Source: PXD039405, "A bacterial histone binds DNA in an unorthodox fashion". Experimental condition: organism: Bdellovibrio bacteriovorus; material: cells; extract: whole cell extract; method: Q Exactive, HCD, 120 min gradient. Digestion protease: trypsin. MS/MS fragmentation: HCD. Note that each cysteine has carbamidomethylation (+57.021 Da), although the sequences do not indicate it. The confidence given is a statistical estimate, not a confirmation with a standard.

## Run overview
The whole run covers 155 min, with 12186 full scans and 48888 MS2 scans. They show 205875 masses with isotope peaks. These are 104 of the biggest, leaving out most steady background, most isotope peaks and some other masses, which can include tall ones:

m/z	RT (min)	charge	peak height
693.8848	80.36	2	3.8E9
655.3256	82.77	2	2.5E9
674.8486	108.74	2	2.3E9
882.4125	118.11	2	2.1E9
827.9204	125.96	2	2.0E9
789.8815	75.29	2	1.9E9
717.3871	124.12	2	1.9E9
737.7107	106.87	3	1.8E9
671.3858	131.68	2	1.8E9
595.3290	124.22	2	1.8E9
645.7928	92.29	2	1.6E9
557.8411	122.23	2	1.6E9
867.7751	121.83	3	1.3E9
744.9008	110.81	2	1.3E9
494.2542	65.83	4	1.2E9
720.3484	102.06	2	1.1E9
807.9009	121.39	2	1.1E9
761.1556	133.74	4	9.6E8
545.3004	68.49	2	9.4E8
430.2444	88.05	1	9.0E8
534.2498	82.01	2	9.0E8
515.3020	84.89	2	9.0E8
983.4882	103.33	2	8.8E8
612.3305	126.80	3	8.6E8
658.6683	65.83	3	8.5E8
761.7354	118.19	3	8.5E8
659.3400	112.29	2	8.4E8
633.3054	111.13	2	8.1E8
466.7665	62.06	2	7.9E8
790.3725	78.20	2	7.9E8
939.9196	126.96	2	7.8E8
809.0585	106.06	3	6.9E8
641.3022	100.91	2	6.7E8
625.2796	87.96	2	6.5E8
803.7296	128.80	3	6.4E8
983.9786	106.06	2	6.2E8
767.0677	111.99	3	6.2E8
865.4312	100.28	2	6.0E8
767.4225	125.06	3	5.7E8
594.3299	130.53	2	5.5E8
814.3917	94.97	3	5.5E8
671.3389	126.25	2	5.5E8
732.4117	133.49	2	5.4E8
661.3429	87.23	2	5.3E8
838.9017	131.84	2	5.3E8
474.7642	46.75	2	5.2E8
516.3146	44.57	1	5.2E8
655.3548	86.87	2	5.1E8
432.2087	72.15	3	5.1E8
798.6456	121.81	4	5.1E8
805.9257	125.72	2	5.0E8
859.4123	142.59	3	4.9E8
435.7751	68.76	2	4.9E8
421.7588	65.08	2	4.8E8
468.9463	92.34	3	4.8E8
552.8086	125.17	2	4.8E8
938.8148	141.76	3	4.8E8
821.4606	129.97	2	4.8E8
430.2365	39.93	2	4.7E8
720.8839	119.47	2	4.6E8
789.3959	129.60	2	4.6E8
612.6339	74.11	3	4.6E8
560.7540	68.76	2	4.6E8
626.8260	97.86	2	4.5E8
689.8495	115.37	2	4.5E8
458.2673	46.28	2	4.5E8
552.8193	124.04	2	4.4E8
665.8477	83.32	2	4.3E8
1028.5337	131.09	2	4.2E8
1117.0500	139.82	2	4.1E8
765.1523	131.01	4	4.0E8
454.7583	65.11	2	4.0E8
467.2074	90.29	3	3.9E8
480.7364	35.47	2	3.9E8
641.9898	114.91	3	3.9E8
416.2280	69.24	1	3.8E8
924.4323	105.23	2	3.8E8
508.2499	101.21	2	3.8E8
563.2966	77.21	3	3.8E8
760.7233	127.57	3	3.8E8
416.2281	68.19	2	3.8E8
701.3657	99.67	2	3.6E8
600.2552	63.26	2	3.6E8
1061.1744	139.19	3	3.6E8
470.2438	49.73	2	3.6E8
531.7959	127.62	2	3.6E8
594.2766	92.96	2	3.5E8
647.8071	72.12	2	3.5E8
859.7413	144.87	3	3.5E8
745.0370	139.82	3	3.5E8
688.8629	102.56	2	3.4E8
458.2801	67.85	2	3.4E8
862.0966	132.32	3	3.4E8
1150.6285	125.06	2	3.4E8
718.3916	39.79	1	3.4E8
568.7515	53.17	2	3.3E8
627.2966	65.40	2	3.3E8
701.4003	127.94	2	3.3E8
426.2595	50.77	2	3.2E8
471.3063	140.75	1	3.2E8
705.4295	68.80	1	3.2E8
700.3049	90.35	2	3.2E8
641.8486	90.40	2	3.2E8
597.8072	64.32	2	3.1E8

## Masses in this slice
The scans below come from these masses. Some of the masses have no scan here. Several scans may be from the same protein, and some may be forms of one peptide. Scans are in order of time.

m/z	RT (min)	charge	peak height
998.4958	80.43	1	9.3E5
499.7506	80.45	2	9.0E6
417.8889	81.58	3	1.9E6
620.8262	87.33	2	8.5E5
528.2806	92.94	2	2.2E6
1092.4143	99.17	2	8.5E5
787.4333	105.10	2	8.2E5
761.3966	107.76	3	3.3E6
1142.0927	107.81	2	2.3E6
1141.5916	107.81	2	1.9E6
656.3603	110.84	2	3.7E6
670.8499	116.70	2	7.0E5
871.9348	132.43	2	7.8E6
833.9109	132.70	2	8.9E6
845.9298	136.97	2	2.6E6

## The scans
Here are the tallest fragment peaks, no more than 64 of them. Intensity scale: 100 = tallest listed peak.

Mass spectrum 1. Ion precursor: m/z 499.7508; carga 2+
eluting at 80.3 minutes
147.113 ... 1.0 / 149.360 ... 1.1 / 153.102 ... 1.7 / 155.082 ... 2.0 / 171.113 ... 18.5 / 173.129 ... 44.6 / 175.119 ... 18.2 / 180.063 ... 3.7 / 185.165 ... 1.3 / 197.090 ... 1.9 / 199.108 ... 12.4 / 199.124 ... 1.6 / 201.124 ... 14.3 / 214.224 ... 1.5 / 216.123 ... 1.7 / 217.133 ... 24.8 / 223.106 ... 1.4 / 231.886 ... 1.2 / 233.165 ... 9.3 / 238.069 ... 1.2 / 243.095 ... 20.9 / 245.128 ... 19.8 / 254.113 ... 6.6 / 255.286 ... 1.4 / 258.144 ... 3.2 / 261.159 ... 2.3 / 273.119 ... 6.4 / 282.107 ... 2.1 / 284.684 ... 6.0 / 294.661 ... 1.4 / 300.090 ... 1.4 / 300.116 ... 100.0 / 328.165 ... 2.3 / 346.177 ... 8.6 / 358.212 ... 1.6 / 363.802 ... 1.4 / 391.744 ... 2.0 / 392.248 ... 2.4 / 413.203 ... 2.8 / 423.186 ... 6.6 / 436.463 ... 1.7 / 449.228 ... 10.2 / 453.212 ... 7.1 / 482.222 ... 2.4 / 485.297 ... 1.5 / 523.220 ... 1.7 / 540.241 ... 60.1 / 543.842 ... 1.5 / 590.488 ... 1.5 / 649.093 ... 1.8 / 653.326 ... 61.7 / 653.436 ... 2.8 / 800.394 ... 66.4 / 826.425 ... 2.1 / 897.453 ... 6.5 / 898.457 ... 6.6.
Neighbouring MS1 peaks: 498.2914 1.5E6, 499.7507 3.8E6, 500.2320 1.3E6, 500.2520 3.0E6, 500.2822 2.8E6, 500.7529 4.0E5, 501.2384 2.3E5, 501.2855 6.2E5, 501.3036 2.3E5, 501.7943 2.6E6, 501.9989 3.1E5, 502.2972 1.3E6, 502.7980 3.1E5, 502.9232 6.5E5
Candidate: TPFISYDR
Confidence: confident, 99%
Peak assignments:
ion	m/z
y6	800.39
y5	653.33
y4	540.24
int IS-CO	173.13
int PF-CO	217.13
int PF	245.13
a2	171.11
y1	175.12
int IS	201.12
b2	199.11
y7++	449.23
int FI-CO	233.17
b3	346.18
y3	453.21
y7 iso1	898.46
y7	897.45
y2-NH3	273.12
int FI	261.16
b3-H2O	328.17
y4-NH3	523.22
int PFI	358.21

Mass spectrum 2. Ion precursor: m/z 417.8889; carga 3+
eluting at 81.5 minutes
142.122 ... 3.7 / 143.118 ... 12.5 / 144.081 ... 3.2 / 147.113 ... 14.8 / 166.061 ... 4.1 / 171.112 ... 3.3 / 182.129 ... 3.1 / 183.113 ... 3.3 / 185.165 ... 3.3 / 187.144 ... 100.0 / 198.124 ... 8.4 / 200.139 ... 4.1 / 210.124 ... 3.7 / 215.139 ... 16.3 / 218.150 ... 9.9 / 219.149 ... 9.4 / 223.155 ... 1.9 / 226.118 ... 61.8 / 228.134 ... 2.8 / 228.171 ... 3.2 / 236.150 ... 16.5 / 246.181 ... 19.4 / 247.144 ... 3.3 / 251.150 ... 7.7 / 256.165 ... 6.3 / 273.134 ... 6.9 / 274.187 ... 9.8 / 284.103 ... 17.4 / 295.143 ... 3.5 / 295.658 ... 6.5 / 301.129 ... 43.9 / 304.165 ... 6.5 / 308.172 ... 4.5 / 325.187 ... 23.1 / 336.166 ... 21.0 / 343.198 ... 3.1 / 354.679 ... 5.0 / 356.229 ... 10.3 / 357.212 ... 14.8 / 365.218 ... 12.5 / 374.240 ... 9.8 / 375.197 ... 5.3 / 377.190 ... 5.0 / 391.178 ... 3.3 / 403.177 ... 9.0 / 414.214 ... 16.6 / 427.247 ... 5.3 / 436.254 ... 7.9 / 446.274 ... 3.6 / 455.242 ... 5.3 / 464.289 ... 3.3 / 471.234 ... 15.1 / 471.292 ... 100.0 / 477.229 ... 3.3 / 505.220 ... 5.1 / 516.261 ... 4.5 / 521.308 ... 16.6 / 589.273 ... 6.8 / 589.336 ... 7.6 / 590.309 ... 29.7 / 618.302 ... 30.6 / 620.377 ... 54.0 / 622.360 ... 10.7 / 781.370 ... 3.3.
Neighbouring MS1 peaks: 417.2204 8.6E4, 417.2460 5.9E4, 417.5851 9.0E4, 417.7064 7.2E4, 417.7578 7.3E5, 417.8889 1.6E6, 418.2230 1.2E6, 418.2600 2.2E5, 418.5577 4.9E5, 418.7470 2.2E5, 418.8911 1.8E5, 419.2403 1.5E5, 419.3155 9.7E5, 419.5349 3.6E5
Candidate: YHLGFYPQVK
Confidence: confident, 99%
Peak assignments:
ion	m/z
y4	471.29
b2	301.13
b5	618.30
a5	590.31
int PQV	325.19
y2	246.18
b3	414.21
y4++	236.15
b4	471.23
y1	147.11
y3-NH3	357.21
y3-H2O	356.23
y3	374.24
a2	273.13
int HLGF	455.24
int HLG	308.17
b6	781.37
y2-H2O	228.17

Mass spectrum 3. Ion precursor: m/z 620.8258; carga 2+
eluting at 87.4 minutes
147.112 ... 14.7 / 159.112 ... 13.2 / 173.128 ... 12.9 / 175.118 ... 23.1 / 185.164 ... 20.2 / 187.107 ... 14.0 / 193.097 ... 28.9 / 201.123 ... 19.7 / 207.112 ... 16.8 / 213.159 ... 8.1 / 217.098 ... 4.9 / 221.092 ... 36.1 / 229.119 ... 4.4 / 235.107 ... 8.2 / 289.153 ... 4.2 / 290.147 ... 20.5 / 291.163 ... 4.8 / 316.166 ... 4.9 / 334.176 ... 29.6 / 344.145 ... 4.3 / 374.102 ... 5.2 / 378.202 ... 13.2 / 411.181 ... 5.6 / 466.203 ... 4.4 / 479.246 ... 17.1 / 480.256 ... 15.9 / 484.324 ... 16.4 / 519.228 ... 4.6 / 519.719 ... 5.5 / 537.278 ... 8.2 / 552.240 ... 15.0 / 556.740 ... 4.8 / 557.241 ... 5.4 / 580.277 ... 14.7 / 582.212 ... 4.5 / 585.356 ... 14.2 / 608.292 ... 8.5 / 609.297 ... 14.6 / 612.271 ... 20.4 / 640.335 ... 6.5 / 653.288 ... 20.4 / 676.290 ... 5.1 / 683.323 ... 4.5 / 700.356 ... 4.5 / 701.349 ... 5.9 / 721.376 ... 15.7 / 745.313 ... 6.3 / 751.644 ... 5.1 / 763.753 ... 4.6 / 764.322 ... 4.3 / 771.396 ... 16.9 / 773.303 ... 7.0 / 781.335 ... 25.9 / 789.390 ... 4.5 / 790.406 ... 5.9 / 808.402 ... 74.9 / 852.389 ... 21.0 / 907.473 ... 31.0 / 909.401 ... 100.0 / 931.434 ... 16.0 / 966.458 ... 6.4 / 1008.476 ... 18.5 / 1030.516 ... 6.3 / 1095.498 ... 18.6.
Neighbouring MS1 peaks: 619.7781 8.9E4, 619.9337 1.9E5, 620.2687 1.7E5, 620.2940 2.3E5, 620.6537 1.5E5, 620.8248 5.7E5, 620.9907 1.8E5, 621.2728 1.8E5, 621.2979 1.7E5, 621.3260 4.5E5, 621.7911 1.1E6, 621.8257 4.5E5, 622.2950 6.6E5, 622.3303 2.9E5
Candidate: GYLVSLETSGSK
Confidence: confident, 99%
Peak assignments:
ion	m/z
y8	808.40
b2	221.09
y9	907.47
b3	334.18
a2	193.10
y5	479.25
y7	721.38
y1	147.11
y4	378.20
y6	608.29
y8-H2O	790.41
b3-H2O	316.17
y3	291.16
Another precursor seems to contribute: FSVGAQTFDDR/2 at m/z 621.79, with y1 175.12, b2 235.11, y2 290.15, y4 552.24, y5 653.29, y7 852.39, y8 909.40, y9 1008.48

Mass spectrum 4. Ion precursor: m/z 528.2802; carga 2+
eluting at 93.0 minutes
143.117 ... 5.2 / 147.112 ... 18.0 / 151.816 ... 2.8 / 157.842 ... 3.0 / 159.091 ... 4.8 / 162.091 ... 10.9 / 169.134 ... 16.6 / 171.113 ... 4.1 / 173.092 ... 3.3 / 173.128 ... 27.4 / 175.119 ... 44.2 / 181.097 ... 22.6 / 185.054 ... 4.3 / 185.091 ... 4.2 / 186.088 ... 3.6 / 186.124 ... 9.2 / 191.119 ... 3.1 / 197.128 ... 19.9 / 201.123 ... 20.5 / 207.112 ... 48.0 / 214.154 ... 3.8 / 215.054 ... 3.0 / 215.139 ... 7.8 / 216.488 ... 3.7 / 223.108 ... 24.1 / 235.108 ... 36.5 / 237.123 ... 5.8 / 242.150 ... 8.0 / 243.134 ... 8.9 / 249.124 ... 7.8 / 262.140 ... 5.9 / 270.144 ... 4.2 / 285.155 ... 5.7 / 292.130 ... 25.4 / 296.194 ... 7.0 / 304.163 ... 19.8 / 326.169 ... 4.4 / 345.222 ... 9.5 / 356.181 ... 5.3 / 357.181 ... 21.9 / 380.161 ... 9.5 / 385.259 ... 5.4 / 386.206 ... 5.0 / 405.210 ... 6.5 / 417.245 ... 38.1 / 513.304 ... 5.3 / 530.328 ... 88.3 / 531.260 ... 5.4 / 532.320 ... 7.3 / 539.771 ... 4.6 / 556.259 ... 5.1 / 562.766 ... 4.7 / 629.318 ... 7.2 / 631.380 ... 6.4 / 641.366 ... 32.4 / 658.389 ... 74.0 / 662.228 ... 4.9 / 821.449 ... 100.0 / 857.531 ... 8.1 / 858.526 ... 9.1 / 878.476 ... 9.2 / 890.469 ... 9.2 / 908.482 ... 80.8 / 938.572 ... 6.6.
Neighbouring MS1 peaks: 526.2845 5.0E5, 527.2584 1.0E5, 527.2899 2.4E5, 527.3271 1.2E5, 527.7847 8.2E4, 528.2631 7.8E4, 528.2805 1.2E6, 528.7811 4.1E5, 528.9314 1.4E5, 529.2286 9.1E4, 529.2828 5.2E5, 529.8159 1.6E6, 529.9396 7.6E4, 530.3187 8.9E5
Candidate: FSYQLIER
Confidence: confident, 99%
Peak assignments:
ion	m/z
y6	821.45
y4	530.33
y7	908.48
y5	658.39
a2	207.11
y1	175.12
y3	417.25
b2	235.11
y5-NH3	641.37
int YQ	292.13
y2	304.16
b3-H2O	380.16
y7-H2O	890.47
int IE	243.13
int QL	242.15
int IE-CO	215.14
int YQL	405.21
y4-NH3	513.30
int QL-CO	214.15

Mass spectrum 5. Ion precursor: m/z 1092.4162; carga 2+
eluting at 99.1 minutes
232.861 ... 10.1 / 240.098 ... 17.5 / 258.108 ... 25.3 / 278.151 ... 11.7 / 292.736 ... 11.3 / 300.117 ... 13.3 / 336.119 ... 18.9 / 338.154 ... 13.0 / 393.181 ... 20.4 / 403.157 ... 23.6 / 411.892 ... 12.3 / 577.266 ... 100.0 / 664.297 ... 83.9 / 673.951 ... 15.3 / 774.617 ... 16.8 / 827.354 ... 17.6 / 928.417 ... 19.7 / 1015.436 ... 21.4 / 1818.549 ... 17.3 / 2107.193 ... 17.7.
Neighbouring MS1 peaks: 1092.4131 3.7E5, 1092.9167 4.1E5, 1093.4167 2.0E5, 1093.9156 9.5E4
Candidate: unassigned

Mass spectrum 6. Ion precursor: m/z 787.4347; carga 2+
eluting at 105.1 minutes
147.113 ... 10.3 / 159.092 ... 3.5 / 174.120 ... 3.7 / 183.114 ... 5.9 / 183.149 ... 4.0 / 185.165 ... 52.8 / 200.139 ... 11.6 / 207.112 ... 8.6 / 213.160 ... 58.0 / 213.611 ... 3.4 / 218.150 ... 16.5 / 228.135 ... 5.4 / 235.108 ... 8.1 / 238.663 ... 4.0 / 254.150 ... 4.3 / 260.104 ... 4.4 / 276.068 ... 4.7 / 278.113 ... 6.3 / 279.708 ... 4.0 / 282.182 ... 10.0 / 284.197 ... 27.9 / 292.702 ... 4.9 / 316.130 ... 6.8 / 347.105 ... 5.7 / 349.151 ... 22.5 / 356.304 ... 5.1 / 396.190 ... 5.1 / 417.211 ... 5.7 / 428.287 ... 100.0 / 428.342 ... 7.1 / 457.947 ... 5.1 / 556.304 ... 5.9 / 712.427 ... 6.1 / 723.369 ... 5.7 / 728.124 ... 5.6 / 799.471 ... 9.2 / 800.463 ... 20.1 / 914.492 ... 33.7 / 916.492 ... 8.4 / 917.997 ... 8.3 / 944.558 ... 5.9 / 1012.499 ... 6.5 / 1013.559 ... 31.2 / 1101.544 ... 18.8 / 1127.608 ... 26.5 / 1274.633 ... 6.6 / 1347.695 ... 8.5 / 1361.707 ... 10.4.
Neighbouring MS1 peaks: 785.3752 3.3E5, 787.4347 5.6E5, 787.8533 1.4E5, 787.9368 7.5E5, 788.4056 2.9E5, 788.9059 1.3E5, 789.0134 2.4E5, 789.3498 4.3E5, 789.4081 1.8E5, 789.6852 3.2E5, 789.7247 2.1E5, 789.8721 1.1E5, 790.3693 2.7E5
Candidate: LVAYNVDSNGLPLAK
Confidence: confident, 99%
Peak assignments:
ion	m/z
y4	428.29
b2	213.16
a2	185.17
y9	914.49
y10	1013.56
b3	284.20
y11	1127.61
int AYN	349.15
y2	218.15
y2-H2O	200.14
y13	1361.71
y1	147.11
int PLA	282.18
y8	799.47
int AY-CO	207.11
int AY	235.11
int YN	278.11

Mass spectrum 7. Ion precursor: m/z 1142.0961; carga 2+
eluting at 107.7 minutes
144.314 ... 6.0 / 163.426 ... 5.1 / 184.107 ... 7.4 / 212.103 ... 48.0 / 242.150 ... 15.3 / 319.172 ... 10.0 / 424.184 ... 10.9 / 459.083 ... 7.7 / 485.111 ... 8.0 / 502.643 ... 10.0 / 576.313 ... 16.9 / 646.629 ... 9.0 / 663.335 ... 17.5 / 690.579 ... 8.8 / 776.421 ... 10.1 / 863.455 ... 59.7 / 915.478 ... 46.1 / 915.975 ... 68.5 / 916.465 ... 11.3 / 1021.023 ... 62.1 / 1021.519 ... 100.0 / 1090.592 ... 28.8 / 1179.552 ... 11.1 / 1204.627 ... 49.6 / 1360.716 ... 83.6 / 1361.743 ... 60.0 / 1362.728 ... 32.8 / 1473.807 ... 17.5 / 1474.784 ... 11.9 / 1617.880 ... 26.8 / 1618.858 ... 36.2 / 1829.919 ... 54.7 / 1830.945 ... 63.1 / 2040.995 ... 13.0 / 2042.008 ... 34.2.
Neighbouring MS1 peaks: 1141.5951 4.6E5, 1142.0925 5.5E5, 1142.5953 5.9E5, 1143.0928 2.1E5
Candidate: LQPNPDGSIGVNQVSLSGSISGR via the M+1 peak
Confidence: probable, 95%
Peak assignments:
ion	m/z
y21++ iso1	1021.52
y14	1360.72
y19++ iso1	915.98
y21++	1021.02
y9	863.46
y19	1829.92
y12	1204.63
int PN	212.10
y19++	915.48
y21 iso1	2042.01
y11	1090.59
y17	1617.88
y7	663.34
y15	1473.81
y6	576.31
b2	242.15
y21	2041.00
int PNPD	424.18
y8	776.42
y3	319.17
int PN-CO	184.11

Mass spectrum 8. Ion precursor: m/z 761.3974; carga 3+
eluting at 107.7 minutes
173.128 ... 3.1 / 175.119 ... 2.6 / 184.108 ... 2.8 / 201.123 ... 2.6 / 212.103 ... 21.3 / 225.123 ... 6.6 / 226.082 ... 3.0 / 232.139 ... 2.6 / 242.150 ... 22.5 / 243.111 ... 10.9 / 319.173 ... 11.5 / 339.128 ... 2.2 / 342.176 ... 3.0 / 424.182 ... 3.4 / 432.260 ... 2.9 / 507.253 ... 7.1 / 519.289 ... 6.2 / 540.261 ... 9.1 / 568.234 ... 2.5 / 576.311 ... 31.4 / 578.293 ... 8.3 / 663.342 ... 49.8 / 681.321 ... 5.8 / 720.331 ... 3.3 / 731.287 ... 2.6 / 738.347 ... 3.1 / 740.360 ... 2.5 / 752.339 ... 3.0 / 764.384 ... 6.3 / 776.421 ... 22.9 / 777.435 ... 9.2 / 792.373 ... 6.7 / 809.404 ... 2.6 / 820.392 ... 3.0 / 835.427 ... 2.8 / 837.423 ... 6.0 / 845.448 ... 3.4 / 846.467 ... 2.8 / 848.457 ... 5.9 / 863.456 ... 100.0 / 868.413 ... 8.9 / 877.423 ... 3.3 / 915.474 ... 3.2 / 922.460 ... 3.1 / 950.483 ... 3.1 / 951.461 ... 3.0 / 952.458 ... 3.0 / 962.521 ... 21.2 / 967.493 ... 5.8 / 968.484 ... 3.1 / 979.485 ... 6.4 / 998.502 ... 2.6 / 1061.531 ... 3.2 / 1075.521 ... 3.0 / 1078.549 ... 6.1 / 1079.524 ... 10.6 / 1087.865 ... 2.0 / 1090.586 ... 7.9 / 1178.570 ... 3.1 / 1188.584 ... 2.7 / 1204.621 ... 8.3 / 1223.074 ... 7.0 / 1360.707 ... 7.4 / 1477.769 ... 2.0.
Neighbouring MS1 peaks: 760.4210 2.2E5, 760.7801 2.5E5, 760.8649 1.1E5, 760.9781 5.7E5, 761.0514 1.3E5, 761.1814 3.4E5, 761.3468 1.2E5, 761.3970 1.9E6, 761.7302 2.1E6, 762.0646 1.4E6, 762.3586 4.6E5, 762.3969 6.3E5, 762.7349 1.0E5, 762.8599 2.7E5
Candidate: LQPNPDGSIGVNQVSLSGSISGR
Confidence: confident, 99%
Peak assignments:
ion	m/z
y9	863.46
y7	663.34
y6	576.31
y8	776.42
b2	242.15
int PN	212.10
y10	962.52
y3	319.17
int NQ	243.11
y12	1204.62
y11	1090.59
y14	1360.71
b2-NH3	225.12
b10	979.49
y5	519.29
b11	1078.55
int PNPD	424.18
y9-H2O	845.45
y19++	915.47
b11-NH3	1061.53
int SI-CO	173.13
b9	922.46
int VNQ	342.18
y4	432.26
int PN-CO	184.11
y2	232.14
y1	175.12
int SI	201.12
int PNPDGS	568.23

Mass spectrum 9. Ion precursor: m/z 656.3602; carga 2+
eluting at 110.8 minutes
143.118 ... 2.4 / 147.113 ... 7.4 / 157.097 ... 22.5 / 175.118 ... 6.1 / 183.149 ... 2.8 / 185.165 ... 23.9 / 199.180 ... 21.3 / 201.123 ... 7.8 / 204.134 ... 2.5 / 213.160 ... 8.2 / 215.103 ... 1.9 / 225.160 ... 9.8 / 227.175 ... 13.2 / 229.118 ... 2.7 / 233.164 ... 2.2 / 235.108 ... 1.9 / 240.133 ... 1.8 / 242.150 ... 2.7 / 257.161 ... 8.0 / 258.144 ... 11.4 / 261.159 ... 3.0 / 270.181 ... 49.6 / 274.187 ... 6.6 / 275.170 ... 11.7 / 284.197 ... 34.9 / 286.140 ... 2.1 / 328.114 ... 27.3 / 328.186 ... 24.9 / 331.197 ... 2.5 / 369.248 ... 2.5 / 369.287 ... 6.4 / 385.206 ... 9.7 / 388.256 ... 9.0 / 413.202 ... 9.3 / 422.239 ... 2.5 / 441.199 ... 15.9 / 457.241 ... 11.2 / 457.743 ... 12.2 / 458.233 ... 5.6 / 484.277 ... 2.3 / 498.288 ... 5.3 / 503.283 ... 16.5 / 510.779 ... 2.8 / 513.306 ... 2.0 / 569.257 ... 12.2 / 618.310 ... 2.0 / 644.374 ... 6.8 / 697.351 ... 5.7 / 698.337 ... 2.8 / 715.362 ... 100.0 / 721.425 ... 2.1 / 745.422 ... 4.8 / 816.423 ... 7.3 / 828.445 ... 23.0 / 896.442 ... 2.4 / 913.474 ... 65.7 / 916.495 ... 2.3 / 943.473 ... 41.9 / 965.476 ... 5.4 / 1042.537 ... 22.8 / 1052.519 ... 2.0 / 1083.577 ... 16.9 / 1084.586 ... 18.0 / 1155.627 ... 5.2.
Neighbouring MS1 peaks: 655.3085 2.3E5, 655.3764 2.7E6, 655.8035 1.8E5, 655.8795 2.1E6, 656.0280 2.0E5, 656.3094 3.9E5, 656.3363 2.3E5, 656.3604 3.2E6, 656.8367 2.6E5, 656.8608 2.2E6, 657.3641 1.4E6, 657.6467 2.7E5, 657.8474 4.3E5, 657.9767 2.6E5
Candidate: GVLVDIPDDIQK
Confidence: confident, 99%
Peak assignments:
ion	m/z
y6	715.36
b3	270.18
y8	943.47
int PDD	328.11
int LVD	328.19
int VL-CO	185.17
y7	828.45
y9	1042.54
b2	157.10
y4	503.28
int DIPD	441.20
int PDDIQ	569.26
y2	275.17
y2-NH3	258.14
y3	388.26
int VL	213.16
y2-H2O	257.16
int DI-CO	201.12
y1	147.11
y6-H2O	697.35
y10	1155.63
y6-NH3	698.34
int DI	229.12
int IQ	242.15
b4	369.25
b5	484.28
y5	618.31
int VD	215.10
Another precursor seems to contribute: LIGLPGDQIEVR/2 at m/z 655.38, with y1 175.12, b2 227.18, y2 274.19, b3 284.20, y5 644.37, y7 816.42, y8 913.47, y10 1083.58

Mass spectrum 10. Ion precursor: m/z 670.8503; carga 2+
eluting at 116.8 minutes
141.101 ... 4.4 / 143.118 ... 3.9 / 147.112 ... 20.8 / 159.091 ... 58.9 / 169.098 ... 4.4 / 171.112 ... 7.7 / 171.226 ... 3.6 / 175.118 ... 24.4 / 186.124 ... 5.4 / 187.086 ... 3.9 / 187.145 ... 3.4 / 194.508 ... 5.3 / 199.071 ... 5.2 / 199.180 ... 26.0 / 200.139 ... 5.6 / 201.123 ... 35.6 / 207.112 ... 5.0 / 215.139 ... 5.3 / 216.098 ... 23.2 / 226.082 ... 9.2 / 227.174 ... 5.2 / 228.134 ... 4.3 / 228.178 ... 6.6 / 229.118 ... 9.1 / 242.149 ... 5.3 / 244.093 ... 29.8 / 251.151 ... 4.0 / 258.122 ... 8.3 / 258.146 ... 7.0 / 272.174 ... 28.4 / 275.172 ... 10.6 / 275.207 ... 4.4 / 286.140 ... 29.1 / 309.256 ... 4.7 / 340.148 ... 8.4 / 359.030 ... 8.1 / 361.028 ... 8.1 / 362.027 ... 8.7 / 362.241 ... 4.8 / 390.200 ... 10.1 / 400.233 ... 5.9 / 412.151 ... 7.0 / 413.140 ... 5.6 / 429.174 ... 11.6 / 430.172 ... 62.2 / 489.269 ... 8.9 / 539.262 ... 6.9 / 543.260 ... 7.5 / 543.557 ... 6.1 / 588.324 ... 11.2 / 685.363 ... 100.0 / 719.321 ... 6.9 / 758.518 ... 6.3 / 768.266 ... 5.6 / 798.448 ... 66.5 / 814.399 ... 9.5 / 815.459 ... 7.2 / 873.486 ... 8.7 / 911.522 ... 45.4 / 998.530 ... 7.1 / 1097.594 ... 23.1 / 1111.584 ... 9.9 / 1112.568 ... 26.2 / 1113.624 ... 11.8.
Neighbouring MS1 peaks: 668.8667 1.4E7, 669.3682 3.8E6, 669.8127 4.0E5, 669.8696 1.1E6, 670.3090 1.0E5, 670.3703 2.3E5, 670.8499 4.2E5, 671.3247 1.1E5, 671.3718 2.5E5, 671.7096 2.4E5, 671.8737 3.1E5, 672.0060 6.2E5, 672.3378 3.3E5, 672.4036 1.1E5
Candidate: NEWILPGNLER
Confidence: confident, 99%
Peak assignments:
ion	m/z
y6	685.36
y7	798.45
b3	430.17
immonium W	159.09
y8	911.52
b2	244.09
int IL-CO	199.18
y1	175.12
a2	216.10
b2-H2O	226.08
b4	543.26
int NL-CO	200.14
b3-NH3	413.14
int IL	227.17
int NL	228.13
Another precursor seems to contribute: DLGLQNIVVDQK/2 at m/z 671.37, with y1 147.11, b2 229.12, y2 275.17, b3 286.14, y3 390.20, y4 489.27, y7 815.46, y10 1113.62

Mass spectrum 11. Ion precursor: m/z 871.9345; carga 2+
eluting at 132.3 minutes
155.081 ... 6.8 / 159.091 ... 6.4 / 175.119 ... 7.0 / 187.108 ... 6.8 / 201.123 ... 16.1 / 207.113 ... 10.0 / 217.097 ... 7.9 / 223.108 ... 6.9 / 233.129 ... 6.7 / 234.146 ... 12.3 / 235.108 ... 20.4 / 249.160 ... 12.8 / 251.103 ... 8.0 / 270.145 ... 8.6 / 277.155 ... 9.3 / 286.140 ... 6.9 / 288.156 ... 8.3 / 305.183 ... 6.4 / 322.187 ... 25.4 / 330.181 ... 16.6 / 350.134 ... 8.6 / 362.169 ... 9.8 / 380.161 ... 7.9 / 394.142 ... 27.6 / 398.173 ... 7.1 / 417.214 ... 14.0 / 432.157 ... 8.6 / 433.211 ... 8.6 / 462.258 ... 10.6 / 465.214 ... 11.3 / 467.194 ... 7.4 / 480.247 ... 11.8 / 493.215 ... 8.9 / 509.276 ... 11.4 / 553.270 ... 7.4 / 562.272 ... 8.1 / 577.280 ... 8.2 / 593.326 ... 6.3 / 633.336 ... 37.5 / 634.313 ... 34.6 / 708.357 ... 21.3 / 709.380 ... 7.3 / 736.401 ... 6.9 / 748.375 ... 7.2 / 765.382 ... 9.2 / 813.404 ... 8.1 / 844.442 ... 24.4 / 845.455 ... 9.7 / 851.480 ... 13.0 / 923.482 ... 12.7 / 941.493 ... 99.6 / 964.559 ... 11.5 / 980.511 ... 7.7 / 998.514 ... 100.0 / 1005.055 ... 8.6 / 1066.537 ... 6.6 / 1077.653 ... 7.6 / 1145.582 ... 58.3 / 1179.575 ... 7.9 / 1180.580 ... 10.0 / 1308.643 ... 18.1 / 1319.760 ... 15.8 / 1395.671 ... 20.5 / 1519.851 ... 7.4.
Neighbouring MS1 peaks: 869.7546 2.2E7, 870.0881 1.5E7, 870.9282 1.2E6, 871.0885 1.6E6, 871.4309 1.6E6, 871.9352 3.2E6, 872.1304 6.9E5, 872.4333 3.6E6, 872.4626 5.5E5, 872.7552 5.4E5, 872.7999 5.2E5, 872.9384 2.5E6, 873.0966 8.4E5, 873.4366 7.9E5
Candidate: FSLSYFGPPIGDLDSK
Confidence: confident, 99%
Peak assignments:
ion	m/z
y10	998.51
y9	941.49
y11	1145.58
y6	634.31
y8	844.44
y13	1395.67
b2	235.11
y12	1308.64
b3-H2O	330.18
int SL	201.12
b4-H2O	417.21
y9-H2O	923.48
y2	234.15
int PPIGD	480.25
int YFGP	465.21
y4	462.26
a2	207.11
int SLS-H2O	270.15
int SLS	288.16
y5	577.28
int SY	251.10
b2-H2O	217.10
int SYF-H2O	380.16
y10-H2O	980.51
int SYF	398.17
int IGD	286.14
int SY-CO	223.11
int GP	155.08
int PPIGDL	593.33

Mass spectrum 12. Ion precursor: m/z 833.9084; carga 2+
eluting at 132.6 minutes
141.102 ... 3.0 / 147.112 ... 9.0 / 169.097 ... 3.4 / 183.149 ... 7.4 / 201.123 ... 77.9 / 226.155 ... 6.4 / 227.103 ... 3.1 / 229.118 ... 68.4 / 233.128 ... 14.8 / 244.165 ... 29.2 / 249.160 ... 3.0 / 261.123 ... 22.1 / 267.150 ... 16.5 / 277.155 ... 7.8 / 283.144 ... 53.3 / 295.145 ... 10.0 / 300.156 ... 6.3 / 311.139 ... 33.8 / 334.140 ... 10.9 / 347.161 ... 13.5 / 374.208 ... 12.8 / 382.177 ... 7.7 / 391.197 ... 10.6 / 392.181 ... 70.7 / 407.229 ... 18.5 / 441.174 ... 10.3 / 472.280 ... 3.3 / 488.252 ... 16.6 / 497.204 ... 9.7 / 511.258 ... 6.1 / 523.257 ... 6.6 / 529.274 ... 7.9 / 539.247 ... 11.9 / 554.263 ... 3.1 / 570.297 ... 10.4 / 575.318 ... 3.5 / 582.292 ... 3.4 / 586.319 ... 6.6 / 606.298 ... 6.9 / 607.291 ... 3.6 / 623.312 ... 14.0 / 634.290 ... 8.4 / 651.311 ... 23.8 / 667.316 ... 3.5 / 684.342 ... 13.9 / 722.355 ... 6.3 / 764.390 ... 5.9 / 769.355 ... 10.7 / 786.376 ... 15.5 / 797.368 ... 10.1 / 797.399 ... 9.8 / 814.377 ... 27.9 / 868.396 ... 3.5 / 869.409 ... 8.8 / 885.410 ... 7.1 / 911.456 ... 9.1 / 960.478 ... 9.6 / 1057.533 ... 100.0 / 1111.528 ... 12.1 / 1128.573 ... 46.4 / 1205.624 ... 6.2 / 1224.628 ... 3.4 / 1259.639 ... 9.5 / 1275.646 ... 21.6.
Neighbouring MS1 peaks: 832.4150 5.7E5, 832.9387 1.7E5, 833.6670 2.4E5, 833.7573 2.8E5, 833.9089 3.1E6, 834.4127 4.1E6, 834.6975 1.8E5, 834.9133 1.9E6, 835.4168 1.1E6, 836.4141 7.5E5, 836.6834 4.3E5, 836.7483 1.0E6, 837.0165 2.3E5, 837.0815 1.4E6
Candidate: DIYFAPYLNYYPK
Confidence: confident, 99%
Peak assignments:
ion	m/z
y8	1057.53
a2	201.12
b3	392.18
b2	229.12
int YF-CO	283.14
y9	1128.57
int YF	311.14
y2	244.17
int PYLNYY	814.38
int PYLNY	651.31
int PY	261.12
y10	1275.65
y3	407.23
int PYLN	488.25
int PY-CO	233.13
y5	684.34
int PYL	374.21
y9-NH3	1111.53
b4	539.25
int YLN	391.20
y4	570.30
int NYY	441.17
y7	960.48
y1	147.11
y8++	529.27
int IY	277.16
int YFA	382.18
y2-H2O	226.16
a4	511.26
y5-NH3	667.32
int AP	169.10
int YLNY	554.26
int AP-CO	141.10
int IY-CO	249.16

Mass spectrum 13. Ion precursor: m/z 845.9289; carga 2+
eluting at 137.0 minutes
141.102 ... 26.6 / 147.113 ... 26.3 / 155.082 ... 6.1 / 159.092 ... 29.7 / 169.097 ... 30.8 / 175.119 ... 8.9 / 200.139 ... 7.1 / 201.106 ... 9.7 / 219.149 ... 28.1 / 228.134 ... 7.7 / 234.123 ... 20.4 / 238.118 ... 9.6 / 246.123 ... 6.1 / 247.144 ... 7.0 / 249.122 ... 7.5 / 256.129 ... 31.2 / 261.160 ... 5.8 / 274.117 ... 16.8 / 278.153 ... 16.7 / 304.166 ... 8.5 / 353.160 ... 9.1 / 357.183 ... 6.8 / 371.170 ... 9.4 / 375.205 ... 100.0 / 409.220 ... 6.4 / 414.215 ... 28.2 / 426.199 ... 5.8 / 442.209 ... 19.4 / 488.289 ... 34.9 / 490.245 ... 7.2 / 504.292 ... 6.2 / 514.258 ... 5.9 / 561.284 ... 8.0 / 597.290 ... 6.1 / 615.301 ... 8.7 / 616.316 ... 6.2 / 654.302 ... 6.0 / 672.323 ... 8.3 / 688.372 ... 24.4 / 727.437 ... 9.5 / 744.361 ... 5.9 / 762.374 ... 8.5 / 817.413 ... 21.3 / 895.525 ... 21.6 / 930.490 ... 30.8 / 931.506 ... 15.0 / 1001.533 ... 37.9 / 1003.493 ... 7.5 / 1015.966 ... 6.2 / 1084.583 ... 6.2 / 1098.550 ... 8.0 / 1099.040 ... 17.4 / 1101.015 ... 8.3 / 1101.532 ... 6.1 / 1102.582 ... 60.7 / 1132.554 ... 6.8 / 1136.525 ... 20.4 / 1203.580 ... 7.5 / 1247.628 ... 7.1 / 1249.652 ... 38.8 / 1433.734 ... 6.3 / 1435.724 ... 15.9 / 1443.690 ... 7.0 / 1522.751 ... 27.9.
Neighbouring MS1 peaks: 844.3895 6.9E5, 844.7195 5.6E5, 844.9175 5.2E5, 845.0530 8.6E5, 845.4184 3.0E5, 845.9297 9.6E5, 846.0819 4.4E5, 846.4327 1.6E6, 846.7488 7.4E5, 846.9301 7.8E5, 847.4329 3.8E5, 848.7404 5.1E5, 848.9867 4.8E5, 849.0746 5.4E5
Candidate: APSWFTALEAELPMK
Confidence: confident, 99%
Peak assignments:
ion	m/z
y3	375.21
y10	1102.58
y11	1249.65
y9	1001.53
y4	488.29
b3	256.13
b2	169.10
y8	930.49
immonium W	159.09
a4	414.22
y13	1522.75
a2	141.10
y1	147.11
y6	688.37
y7	817.41
b4	442.21
int SW	274.12
y2	278.15
y12	1435.72
b3-H2O	238.12
int PSW	371.17
int PSW-H2O	353.16
a3	228.13
int FT	249.12
b9	1003.49
int SW-CO	246.12

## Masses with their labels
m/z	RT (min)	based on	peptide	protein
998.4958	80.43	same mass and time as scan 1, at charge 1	TPFISYDR	DUF3570 domain-containing protein (Q6MQ34)
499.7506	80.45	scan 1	TPFISYDR	DUF3570 domain-containing protein (Q6MQ34)
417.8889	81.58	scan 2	YHLGFYPQVK	DUF3570 domain-containing protein (Q6MQ34)
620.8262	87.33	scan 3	GYLVSLETSGSK	queE
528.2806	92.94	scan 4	FSYQLIER	rRNA methyltransferase (Q6MPZ8)
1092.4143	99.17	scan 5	unassigned	-
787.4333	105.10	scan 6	LVAYNVDSNGLPLAK	L-sorbosone dehydrogenase (Q6MPN4)
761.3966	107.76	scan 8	LQPNPDGSIGVNQVSLSGSISGR	DUF3570 domain-containing protein (Q6MQ34)
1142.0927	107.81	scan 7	LQPNPDGSIGVNQVSLSGSISGR via the M+1 peak	DUF3570 domain-containing protein (Q6MQ34)
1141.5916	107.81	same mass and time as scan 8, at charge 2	LQPNPDGSIGVNQVSLSGSISGR	DUF3570 domain-containing protein (Q6MQ34)
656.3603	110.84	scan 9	GVLVDIPDDIQK	rRNA methyltransferase (Q6MPZ8)
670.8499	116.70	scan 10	NEWILPGNLER	L-sorbosone dehydrogenase (Q6MPN4)
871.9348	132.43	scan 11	FSLSYFGPPIGDLDSK	DUF3570 domain-containing protein (Q6MQ34)
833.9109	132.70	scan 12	DIYFAPYLNYYPK	DUF3570 domain-containing protein (Q6MQ34)
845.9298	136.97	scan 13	APSWFTALEAELPMK	rRNA methyltransferase (Q6MPZ8)

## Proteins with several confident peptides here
- Scans 1, 2, 7, 8, 11 and 12: 5 peptides of DUF3570 domain-containing protein (Bd0652, Q6MQ34). These scans cover residues 95-133, 164-171, 245-254 and 301-313 of its 331 residues.
- Scans 4, 9 and 13: 3 peptides of rRNA methyltransferase (Bd0690, Q6MPZ8). These scans cover residues 113-120, 236-250 and 313-324 of its 338 residues.
- Scans 6 and 10: 2 peptides of L-sorbosone dehydrogenase (Bd0814, Q6MPN4). These scans cover residues 393-407 and 564-574 of its 703 residues.